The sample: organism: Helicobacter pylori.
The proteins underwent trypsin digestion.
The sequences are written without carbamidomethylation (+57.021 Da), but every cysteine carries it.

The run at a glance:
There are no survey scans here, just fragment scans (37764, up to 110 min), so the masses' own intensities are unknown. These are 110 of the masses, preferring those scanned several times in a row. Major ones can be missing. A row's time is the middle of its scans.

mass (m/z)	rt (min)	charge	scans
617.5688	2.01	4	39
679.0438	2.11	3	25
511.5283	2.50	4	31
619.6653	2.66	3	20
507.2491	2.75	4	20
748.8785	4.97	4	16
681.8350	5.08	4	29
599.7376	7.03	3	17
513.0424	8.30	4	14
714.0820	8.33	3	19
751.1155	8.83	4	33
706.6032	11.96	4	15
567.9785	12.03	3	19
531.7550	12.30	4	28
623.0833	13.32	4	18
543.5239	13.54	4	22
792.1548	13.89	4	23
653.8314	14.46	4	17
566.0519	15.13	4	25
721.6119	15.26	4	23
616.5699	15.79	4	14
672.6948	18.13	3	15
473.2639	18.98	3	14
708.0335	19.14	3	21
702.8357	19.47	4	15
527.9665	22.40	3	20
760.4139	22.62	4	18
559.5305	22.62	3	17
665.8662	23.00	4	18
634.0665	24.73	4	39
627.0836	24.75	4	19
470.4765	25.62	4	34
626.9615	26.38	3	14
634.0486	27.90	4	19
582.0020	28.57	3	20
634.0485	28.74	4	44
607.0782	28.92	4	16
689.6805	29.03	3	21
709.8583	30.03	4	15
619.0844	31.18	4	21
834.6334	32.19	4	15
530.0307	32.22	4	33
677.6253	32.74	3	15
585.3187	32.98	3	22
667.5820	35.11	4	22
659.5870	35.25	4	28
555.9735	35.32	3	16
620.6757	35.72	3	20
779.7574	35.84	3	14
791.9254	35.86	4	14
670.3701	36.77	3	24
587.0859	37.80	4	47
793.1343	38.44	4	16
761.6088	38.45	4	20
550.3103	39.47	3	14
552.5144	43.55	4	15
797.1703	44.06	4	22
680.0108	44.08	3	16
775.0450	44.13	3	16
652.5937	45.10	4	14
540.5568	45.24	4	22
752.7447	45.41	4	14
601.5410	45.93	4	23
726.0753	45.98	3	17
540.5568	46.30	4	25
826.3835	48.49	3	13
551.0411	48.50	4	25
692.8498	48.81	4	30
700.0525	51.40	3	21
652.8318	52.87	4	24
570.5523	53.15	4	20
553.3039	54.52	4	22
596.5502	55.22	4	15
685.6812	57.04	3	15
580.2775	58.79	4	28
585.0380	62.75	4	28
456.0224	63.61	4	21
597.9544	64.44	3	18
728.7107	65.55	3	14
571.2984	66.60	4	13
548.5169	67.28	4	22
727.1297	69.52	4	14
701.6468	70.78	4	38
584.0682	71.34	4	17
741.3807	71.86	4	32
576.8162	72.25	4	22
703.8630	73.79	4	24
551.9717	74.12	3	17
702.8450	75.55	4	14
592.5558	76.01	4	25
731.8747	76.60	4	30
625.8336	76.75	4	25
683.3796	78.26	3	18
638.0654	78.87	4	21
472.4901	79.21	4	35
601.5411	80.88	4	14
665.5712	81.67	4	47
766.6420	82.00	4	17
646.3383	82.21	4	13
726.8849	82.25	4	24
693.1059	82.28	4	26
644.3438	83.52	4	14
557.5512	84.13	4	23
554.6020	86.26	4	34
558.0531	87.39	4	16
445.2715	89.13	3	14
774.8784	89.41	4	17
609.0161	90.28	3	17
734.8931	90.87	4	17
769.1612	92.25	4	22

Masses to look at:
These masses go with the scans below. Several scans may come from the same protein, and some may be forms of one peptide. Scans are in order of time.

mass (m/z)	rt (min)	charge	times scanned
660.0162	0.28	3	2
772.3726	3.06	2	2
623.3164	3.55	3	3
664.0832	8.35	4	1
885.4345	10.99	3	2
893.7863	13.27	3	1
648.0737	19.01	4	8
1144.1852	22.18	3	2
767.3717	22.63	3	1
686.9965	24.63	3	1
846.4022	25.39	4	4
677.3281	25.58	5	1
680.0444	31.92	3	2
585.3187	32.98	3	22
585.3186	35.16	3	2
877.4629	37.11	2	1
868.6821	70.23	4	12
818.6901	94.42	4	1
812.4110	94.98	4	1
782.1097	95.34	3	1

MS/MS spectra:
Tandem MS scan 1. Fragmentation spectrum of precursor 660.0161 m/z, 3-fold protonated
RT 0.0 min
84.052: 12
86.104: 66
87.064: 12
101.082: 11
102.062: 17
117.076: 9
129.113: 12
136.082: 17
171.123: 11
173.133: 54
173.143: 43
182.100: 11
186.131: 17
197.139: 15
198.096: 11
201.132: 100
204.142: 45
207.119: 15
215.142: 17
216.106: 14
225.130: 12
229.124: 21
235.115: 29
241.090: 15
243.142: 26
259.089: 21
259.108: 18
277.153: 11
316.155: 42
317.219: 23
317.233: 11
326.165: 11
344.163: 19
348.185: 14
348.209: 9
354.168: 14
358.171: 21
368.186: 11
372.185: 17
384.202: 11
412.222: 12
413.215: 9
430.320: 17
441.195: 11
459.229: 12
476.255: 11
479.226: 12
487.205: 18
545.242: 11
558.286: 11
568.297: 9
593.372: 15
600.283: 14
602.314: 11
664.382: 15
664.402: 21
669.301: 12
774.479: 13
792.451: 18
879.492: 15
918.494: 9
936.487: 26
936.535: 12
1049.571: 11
Assignments:
317.219: y3
593.372: y5
664.402: y6
792.451: y7
879.492: y8
316.155: b3
558.286: b5
918.494: y9-H2O
669.301: b6-H2O
Likeliest peptide: SIDIEELEIGSQAYLLGK - 0.90
Protein: DNA polymerase III subunit alpha (dnaE, Q9ZJF9)

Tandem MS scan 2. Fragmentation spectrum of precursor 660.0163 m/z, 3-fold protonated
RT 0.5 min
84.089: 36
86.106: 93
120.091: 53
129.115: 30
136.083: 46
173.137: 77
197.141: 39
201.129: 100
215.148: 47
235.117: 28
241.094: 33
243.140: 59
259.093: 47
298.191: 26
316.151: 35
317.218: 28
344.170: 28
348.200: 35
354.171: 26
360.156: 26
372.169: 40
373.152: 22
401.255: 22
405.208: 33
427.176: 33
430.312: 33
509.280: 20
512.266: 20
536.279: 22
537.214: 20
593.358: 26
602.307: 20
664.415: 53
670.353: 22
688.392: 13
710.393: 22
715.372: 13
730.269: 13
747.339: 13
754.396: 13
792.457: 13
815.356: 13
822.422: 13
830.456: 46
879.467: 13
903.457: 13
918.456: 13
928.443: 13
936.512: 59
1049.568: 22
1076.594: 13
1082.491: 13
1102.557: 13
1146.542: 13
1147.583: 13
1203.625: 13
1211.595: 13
The same precursor as scan 1. Shared peaks include that scan's b3, y3, y5, y6 and y7.
Assignments:
317.218: y3
593.358: y5
664.415: y6
792.457: y7
936.512: y9
316.151: b3
Likeliest peptide: SIDIEELEIGSQAYLLGK - 0.90
Protein: DNA polymerase III subunit alpha (dnaE, Q9ZJF9)

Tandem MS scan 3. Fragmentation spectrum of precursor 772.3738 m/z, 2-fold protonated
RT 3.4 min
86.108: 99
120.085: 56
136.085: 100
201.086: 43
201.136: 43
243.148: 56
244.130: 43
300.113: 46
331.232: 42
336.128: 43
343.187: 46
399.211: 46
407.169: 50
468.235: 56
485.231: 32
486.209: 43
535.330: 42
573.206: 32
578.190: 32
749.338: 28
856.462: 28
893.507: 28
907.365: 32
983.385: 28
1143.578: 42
Assignments:
331.232: y3
535.330: y5
893.507: y8
1143.578: y10
244.130: a3
Likeliest peptide: AAEEYSMNLGFLAK - 0.90
Protein: Urease subunit beta (ureB, P69996)

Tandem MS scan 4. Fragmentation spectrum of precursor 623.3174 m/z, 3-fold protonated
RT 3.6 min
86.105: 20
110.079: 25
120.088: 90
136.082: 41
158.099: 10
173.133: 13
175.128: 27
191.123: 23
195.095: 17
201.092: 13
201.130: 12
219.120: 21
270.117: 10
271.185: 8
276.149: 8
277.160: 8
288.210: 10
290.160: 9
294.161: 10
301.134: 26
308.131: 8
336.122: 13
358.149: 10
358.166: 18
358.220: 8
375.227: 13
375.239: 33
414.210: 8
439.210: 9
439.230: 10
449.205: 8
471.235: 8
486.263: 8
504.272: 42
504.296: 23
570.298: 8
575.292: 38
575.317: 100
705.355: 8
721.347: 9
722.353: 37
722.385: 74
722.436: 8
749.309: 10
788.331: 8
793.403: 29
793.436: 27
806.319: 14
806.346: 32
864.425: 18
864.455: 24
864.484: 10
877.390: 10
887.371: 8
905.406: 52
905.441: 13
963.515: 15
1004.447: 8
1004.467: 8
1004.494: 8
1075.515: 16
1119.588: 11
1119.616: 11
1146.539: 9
Assignments:
375.239: y3
504.272: y4
575.317: y5
722.385: y6
864.455: y8
963.515: y9
1119.616: y11
486.263: y4-H2O
705.355: y6-NH3
788.331: b7-NH3
358.149: YHG internal
471.235: LYHG internal
Likeliest peptide: NGYLYHGVVAAFAESLR at M+1 - 0.90
Protein: Large ribosomal subunit protein uL18 (rplR, P56043)

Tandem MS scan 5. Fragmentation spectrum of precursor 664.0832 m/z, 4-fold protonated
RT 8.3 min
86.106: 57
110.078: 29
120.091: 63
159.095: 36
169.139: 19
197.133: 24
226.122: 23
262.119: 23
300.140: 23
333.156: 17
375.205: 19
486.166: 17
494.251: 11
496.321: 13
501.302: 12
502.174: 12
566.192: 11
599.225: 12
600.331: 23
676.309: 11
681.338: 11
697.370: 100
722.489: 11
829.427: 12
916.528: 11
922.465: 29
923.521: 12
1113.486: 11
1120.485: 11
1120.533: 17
Assignments:
697.370: y5
922.465: y7
262.119: b3
375.205: b4
Likeliest peptide: GGFIALSQMGDANASIPTPQPVYYR - 0.60
Protein: Urease subunit beta (ureB, P69996), if the peptide is right

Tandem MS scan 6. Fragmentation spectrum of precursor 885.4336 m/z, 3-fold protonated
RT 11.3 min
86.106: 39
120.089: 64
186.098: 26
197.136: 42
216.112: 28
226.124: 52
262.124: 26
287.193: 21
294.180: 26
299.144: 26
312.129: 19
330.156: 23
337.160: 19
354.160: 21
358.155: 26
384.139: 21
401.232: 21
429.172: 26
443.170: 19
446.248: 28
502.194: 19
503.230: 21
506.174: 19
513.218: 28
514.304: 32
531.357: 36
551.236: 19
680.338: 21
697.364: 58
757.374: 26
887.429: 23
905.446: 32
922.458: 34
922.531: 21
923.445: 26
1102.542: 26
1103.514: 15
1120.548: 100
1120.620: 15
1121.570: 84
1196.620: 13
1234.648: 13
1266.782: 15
Assignments:
697.364: y5
923.445: y7
1121.570: y9
1234.648: y10
446.248: b5
905.446: b9
680.338: y5-NH3
757.374: b8-NH3
887.429: b9-H2O
Likeliest peptide: GGFIALSQMGDANASIPTPQ[+0.9840]PVYYR - 0.85
Protein: Urease subunit beta (ureB, P69996)

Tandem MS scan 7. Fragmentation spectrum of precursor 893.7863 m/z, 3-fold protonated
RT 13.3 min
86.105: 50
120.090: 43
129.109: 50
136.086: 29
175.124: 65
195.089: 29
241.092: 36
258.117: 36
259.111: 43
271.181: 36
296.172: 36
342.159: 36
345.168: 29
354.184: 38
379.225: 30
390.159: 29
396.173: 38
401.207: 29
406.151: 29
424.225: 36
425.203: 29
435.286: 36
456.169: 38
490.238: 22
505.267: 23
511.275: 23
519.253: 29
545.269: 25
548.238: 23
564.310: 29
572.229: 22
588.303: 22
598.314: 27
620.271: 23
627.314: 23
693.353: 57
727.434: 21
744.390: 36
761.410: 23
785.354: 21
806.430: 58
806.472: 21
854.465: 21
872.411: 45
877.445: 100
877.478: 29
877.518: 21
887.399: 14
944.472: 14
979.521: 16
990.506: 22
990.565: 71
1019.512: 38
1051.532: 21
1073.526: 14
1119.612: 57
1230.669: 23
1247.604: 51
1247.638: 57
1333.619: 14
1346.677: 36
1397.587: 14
Assignments:
564.310: y4
693.353: y5
806.430: y6
877.478: y7
990.565: y8
1119.612: y9
744.390: b7
1019.512: b9
1333.619: b12
271.181: y2-NH3
598.314: b6-H2O
Likeliest peptide: KAELSSQQFQGEVQELAIEEFLR - 0.90
Protein: DUF2130 domain-containing protein (HGK51_05440, A0ABD7CDZ9)

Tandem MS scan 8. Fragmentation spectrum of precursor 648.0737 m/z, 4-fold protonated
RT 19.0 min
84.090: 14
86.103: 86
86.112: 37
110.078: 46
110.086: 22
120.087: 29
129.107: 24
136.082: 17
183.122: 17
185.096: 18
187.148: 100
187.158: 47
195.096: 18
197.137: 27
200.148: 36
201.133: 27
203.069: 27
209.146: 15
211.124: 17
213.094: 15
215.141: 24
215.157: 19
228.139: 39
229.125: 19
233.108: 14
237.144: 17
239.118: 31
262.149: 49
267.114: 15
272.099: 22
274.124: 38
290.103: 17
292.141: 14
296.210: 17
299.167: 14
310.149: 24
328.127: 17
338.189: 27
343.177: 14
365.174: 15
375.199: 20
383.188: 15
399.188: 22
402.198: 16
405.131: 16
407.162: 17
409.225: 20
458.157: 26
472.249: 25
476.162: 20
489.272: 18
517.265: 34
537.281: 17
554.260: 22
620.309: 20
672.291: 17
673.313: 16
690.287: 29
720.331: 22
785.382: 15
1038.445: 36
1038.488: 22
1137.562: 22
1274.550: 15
Assignments:
489.272: y4
620.309: y5
1038.488: y9
1137.562: y10
215.141: b2
472.249: y4-NH3
383.188: b4-H2O
672.291: b7-H2O
785.382: b8-H2O
187.148: a2
Likeliest peptide: TLADSSDILNIATHVSETTMNLDK - 0.90
Protein: a variant or close relative of Methyl-accepting chemotaxis protein TlpB (tlpB, A0AAE7AND4)

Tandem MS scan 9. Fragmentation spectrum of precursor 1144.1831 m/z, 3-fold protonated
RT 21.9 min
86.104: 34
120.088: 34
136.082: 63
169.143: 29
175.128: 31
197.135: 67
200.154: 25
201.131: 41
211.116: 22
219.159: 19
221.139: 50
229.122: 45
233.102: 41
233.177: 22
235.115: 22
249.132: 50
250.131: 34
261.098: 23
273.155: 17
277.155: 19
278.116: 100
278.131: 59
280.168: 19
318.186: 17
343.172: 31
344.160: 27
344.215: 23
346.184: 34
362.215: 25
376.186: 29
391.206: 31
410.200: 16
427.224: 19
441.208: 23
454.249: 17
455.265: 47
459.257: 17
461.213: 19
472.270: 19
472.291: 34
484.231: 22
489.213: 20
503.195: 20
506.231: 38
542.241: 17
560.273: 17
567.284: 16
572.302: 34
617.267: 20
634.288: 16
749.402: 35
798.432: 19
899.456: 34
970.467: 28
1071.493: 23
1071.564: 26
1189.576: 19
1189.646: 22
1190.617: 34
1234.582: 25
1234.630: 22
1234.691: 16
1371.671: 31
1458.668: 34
Assignments:
472.291: y4
318.186: y5++
798.432: y6
899.456: y7
1071.564: y9
1234.630: y10
1371.671: y11
278.116: b2
391.206: b3
506.231: b4
455.265: y4-NH3
Likeliest peptide: YNIDIQPVFIDFNDDYSHYTATYYPSIR - 0.90
Protein: Lipid A biosynthesis lauroyl acyltransferase (EC547_04095, A0AB37UZC6)

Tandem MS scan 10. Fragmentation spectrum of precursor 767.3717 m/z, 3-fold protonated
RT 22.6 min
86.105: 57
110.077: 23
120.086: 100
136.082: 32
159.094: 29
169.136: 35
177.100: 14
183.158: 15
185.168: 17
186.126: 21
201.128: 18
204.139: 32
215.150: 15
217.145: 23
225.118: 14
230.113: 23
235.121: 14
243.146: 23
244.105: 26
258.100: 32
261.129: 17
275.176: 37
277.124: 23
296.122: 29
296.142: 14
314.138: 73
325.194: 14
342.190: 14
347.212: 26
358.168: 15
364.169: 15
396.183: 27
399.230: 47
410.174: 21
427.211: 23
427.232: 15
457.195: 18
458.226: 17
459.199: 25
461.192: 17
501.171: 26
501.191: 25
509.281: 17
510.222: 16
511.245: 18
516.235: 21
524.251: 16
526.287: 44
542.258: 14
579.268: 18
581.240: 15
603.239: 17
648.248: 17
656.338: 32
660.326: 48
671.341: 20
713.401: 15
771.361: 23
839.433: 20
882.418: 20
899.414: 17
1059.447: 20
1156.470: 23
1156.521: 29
Assignments:
275.176: y3
509.281: y5
656.338: y6
771.361: y7
899.414: y8
1059.447: y9
1156.521: y10
342.190: b3
671.341: b6
Likeliest peptide: LMPTDIVLGGFPCQDFSFAGK - 0.90
Protein: Cytosine-specific methyltransferase (DD751_07135, A0A496H221)

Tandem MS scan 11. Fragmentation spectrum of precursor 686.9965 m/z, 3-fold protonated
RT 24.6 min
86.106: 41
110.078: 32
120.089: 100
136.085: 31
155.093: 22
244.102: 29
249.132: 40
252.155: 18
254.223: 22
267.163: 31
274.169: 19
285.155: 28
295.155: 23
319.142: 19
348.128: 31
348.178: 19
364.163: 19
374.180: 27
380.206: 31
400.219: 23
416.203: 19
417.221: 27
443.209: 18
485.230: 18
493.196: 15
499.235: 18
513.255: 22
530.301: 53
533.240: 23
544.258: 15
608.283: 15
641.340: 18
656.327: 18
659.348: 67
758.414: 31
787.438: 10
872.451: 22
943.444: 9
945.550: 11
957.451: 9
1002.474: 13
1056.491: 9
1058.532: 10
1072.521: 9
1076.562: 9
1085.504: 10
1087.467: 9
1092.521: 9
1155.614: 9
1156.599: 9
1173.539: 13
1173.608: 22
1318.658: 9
Assignments:
417.221: y4
530.301: y5
659.348: y6
758.414: y7
872.451: y8
1076.562: y10
1173.608: y11
641.340: y6-H2O
1058.532: y10-H2O
1155.614: y11-H2O
364.163: b3-H2O
285.155: LGN internal
319.142: GFN internal
Likeliest peptide: FFSMELMPGFNVELGNAR - 0.90
Protein: Lipid A deacylase LpxR family protein (EC547_00070, A0AB37V1S1)

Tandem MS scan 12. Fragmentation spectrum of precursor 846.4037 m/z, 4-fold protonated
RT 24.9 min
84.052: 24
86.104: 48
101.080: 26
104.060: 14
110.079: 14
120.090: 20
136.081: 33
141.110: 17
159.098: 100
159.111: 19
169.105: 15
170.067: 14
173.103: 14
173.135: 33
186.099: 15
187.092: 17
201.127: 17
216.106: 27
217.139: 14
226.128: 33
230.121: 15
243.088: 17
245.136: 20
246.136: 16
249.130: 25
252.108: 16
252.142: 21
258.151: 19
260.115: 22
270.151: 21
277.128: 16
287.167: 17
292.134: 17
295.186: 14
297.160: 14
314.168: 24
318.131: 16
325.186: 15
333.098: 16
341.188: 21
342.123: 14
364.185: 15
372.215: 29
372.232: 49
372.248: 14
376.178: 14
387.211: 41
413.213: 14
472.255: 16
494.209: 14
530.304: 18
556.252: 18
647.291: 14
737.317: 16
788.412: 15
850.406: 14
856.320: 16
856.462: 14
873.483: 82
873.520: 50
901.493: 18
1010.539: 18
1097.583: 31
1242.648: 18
Assignments:
530.304: y5
873.483: y8
1010.539: y9
1097.583: y10
737.317: b6
850.406: b7
856.462: y8-NH3
556.252: b5-H2O
Likeliest peptide: MQVSQYLYQNAQSIWGDCISHPFVQGIGR - 0.60
Protein: Thiaminase II (B0X41_05355, A0AB36KBK7), if the peptide is right

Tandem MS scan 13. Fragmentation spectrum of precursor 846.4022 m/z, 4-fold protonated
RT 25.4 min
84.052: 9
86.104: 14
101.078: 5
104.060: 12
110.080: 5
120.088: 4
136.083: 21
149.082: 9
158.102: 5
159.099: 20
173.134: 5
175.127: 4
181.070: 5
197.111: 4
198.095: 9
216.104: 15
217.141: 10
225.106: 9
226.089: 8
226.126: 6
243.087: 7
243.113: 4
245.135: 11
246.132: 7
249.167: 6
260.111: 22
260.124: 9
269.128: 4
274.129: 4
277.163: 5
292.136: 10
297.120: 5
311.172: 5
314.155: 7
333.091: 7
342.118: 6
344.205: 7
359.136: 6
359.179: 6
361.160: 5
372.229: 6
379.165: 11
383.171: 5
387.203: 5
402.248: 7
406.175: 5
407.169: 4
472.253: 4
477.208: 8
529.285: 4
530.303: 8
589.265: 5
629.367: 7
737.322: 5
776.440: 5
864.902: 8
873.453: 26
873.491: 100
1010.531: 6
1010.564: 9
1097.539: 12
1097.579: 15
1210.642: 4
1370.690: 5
Assignments:
402.248: y4
530.303: y5
629.367: y6
776.440: y7
873.491: y8
1010.564: y9
1097.579: y10
1370.690: y12
864.902: y15++
260.111: b2
359.179: b3
737.322: b6
359.136: WGD internal
387.203: SIW internal
472.253: PFVQ internal
477.208: YQNA internal
Likeliest peptide: MQVSQYLYQNAQSIWGDCISHPFVQGIGR - 0.90
Protein: Thiaminase II (B0X41_05355, A0AB36KBK7)

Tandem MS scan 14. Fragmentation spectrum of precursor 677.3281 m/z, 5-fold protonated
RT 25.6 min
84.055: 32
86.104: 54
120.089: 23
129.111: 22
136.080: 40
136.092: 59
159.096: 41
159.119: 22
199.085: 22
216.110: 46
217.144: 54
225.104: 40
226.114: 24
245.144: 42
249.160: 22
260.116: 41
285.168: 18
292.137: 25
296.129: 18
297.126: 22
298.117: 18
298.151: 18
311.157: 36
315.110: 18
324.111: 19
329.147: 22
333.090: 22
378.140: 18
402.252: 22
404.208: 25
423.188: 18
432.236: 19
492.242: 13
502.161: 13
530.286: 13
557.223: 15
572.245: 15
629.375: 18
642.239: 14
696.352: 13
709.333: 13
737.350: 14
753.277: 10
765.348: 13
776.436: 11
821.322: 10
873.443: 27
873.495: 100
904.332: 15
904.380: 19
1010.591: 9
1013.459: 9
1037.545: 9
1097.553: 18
Assignments:
402.252: y4
629.375: y6
776.436: y7
873.495: y8
1013.459: b8
Likeliest peptide: MQVSQYLYQNAQSIWGDCISHPFVQGIGR - 0.30; or MQVSQYLYKNAQSIWGDCISHPFVQGIGR - 0.30
The fragments do not clearly separate these candidates.
Protein: Thiaminase II (B0X41_05355, A0AB36KBK7), if the peptide is right

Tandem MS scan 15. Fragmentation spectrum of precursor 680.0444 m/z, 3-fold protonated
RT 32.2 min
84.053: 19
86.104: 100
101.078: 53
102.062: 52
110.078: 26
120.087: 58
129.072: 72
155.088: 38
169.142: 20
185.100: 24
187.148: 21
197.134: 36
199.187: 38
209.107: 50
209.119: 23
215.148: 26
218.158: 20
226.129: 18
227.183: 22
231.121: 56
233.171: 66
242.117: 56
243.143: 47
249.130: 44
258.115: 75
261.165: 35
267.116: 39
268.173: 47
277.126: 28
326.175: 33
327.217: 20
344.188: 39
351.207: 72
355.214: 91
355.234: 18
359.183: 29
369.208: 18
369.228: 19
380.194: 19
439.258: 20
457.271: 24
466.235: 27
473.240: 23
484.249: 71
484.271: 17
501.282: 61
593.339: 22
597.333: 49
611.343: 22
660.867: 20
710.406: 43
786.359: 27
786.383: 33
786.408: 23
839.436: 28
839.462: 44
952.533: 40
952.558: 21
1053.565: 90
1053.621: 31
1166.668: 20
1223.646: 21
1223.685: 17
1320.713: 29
Assignments:
355.214: y3
484.249: y4
597.333: y5
710.406: y6
839.462: y7
952.558: y8
1166.668: y10
1223.685: y11
660.867: y12++
466.235: y4-H2O
Likeliest peptide: GAEFLISPGLTIELLEHAK - 0.99
Protein: a variant or close relative of 2-dehydro-3-deoxy-phosphogluconate aldolase (B0X64_02050, A0A2A6YNB6)

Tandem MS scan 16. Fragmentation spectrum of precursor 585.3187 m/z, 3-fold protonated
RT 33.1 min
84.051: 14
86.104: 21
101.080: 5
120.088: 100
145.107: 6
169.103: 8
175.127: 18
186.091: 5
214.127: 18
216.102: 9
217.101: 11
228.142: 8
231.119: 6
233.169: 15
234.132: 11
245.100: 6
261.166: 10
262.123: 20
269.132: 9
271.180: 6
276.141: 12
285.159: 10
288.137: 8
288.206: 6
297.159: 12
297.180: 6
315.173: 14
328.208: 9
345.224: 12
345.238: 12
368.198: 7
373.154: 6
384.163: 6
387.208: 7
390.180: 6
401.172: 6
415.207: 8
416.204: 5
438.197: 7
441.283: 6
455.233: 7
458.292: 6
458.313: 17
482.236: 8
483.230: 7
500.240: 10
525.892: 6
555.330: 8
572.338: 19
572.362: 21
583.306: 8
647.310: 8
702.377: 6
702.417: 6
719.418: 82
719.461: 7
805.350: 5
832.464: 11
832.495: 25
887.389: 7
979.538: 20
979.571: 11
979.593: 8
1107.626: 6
Assignments:
288.206: y2
345.224: y3
458.313: y4
572.362: y5
719.418: y6
832.495: y7
979.571: y8
1107.626: y9
500.240: b5
647.310: b6
271.180: y2-NH3
441.283: y4-NH3
555.330: y5-NH3
297.159: b3-H2O
368.198: b4-H2O
482.236: b5-H2O
Likeliest peptide: VNTANFQFLFNLGLR - 0.80; or VNATNFQFLFNLGLR - 0.05
The fragments do not clearly separate these candidates.
Protein: HopQ (hopQ, Q3KRX2), if the peptide is right

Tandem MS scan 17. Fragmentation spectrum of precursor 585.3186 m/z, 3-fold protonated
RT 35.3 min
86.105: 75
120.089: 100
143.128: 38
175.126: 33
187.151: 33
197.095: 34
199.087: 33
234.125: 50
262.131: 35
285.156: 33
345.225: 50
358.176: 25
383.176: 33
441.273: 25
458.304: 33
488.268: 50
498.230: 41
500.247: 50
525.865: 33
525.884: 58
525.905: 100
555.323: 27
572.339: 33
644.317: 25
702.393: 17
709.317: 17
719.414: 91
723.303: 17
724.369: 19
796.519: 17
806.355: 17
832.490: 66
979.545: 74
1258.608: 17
Assignments:
345.225: y3
458.304: y4
572.339: y5
719.414: y6
832.490: y7
500.247: b5
441.273: y4-NH3
555.323: y5-NH3
702.393: y6-NH3
197.095: b2-NH3
285.156: NLG internal
Likeliest peptide: VNTANFQFLFNLGLR - 0.55; or VNATNFQFLFNLGLR - 0.35
The fragments do not clearly separate these candidates.
Protein: HopQ (hopQ, Q3KRX2), if the peptide is right

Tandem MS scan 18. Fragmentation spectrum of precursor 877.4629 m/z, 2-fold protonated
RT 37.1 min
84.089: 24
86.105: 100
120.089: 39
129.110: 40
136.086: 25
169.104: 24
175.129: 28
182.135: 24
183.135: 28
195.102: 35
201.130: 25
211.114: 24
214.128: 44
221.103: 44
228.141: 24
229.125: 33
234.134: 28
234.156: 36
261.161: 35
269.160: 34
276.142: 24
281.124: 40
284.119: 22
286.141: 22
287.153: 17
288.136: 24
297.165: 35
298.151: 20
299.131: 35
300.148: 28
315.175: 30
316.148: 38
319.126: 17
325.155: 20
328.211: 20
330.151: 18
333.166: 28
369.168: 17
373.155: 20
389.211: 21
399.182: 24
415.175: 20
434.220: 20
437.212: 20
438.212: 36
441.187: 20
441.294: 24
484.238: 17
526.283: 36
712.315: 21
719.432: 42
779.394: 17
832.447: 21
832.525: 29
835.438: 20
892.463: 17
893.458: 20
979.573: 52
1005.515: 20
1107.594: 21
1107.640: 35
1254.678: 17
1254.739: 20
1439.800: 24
Assignments:
719.432: y6
832.525: y7
979.573: y8
1107.640: y9
1254.678: y10
1439.800: y12
441.294: y4-NH3
Likeliest peptide: VNTANFQFLFNLGLR - 0.70
Protein: HopQ (hopQ, Q3KRX2), if the peptide is right

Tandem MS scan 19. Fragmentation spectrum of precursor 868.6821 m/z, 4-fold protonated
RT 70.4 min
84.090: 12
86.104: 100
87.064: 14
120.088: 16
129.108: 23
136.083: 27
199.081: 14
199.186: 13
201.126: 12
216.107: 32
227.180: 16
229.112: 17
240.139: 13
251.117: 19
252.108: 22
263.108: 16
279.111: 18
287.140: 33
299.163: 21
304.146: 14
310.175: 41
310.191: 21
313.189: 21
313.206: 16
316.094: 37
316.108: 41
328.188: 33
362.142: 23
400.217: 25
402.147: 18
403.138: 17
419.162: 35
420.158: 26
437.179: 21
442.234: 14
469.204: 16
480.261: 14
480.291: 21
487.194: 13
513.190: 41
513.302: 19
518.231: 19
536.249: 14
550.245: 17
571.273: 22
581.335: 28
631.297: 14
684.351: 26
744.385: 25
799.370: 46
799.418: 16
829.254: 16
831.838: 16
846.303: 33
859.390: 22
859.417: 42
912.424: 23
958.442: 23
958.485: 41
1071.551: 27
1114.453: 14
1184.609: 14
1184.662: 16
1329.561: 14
Assignments:
310.175: y2
480.291: y4
581.335: y5
744.385: y6
859.417: y7
958.485: y8
1071.551: y9
1184.662: y10
831.838: b15++
316.094: b3-H2O
846.303: b8-H2O
313.189: PSK internal
328.188: IVD internal
400.217: ITNA internal
571.273: PSKEE internal
684.351: PSKEEL internal
Likeliest peptide: EGM[+15.9949]SQSNNPSKEELDLIITNALIVDYTGIYK - 0.90
Protein: Urease subunit beta (ureB, P69996)

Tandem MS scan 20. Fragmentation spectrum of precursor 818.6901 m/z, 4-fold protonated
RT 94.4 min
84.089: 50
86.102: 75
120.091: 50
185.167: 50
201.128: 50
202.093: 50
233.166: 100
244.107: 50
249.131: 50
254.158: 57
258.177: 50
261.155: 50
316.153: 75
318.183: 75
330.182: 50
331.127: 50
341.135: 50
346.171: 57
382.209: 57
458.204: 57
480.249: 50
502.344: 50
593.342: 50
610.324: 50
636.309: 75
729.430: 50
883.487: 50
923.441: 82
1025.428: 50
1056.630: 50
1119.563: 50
Assignments:
480.249: y4
923.441: y8
261.155: b2
318.183: b3
233.166: a2
316.153: LSD internal
331.127: SDQ internal
Likeliest peptide: FLGLVTLQEALSHSLNLATINLSDQLGFEK - 0.60
Protein: Penicillin binding protein (pbp1, A9ZLW4), if the peptide is right

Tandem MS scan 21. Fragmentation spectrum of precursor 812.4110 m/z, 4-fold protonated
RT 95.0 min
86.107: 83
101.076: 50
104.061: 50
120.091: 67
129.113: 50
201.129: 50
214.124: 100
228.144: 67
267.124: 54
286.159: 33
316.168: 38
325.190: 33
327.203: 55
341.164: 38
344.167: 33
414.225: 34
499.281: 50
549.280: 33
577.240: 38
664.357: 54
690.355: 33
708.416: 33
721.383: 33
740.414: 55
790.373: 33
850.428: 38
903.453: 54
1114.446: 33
Assignments:
664.357: y5
721.383: y6
850.428: y7
327.203: b3
740.414: b6
499.281: y4-H2O
Likeliest peptide: VNLLYHYLTSSEFSMQVSAIIEGFEQLK - 0.60
Protein: a variant or close relative of DUF2130 domain-containing protein (HGK51_05440, A0ABD7CDZ9), if the peptide is right

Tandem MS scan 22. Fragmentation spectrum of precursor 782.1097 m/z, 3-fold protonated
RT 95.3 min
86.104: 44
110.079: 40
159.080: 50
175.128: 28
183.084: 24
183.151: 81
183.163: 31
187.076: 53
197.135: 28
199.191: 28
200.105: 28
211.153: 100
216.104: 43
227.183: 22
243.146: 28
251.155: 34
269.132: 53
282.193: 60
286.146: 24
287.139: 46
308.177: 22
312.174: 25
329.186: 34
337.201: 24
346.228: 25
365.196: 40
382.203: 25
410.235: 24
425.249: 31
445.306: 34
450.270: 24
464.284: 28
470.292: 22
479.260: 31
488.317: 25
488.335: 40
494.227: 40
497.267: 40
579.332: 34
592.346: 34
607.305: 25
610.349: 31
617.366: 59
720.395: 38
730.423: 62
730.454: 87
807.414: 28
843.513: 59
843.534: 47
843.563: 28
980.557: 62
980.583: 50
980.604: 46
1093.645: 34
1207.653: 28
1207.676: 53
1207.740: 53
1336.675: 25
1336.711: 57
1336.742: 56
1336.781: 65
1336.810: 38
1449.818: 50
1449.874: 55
Assignments: no assignments
Likeliest peptide: no peptide assigned

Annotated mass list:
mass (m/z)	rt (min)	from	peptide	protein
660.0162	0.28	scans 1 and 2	SIDIEELEIGSQAYLLGK	dnaE
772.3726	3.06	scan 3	AAEEYSMNLGFLAK	ureB
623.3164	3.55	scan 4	NGYLYHGVVAAFAESLR at M+1	rplR
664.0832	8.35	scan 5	GGFIALSQMGDANASIPTPQPVYYR (uncertain)	ureB, if the peptide is right
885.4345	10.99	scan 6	GGFIALSQMGDANASIPTPQ[+0.9840]PVYYR	ureB
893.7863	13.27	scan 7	KAELSSQQFQGEVQELAIEEFLR	DUF2130 domain-containing protein (A0ABD7CDZ9)
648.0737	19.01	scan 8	TLADSSDILNIATHVSETTMNLDK	a variant or close relative of tlpB
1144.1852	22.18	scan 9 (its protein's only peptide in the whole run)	YNIDIQPVFIDFNDDYSHYTATYYPSIR	Lipid A biosynthesis lauroyl acyltransferase (A0AB37UZC6) (rests on one peptide)
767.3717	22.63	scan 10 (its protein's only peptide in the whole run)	LMPTDIVLGGFPCQDFSFAGK	Cytosine-specific methyltransferase (A0A496H221) (rests on one peptide)
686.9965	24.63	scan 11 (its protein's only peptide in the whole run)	FFSMELMPGFNVELGNAR	Lipid A deacylase LpxR family protein (A0AB37V1S1) (rests on one peptide)
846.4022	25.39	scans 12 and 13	MQVSQYLYQNAQSIWGDCISHPFVQGIGR	Thiaminase II (A0AB36KBK7)
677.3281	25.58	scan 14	MQVSQYLYQNAQSIWGDCISHPFVQGIGR (only a guess)	Thiaminase II (A0AB36KBK7), if the peptide is right
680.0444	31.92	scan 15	GAEFLISPGLTIELLEHAK	a variant or close relative of 2-dehydro-3-deoxy-phosphogluconate aldolase (A0A2A6YNB6)
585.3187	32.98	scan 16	VNTANFQFLFNLGLR (uncertain)	hopQ, if the peptide is right
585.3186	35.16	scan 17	VNTANFQFLFNLGLR (uncertain)	hopQ, if the peptide is right
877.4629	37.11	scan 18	VNTANFQFLFNLGLR (uncertain)	hopQ, if the peptide is right
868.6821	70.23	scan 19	EGM[+15.9949]SQSNNPSKEELDLIITNALIVDYTGIYK	ureB
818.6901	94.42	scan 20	FLGLVTLQEALSHSLNLATINLSDQLGFEK (uncertain)	pbp1, if the peptide is right
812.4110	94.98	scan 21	VNLLYHYLTSSEFSMQVSAIIEGFEQLK (uncertain)	a variant or close relative of DUF2130 domain-containing protein (A0ABD7CDZ9), if the peptide is right
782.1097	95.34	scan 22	unknown	-

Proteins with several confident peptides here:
- Scans 3, 6 and 19: 3 peptides of Urease subunit beta (ureB, P69996). These scans cover residues 53-83, 185-198 and 452-476 of its 569 residues. Scan 5 may belong here too.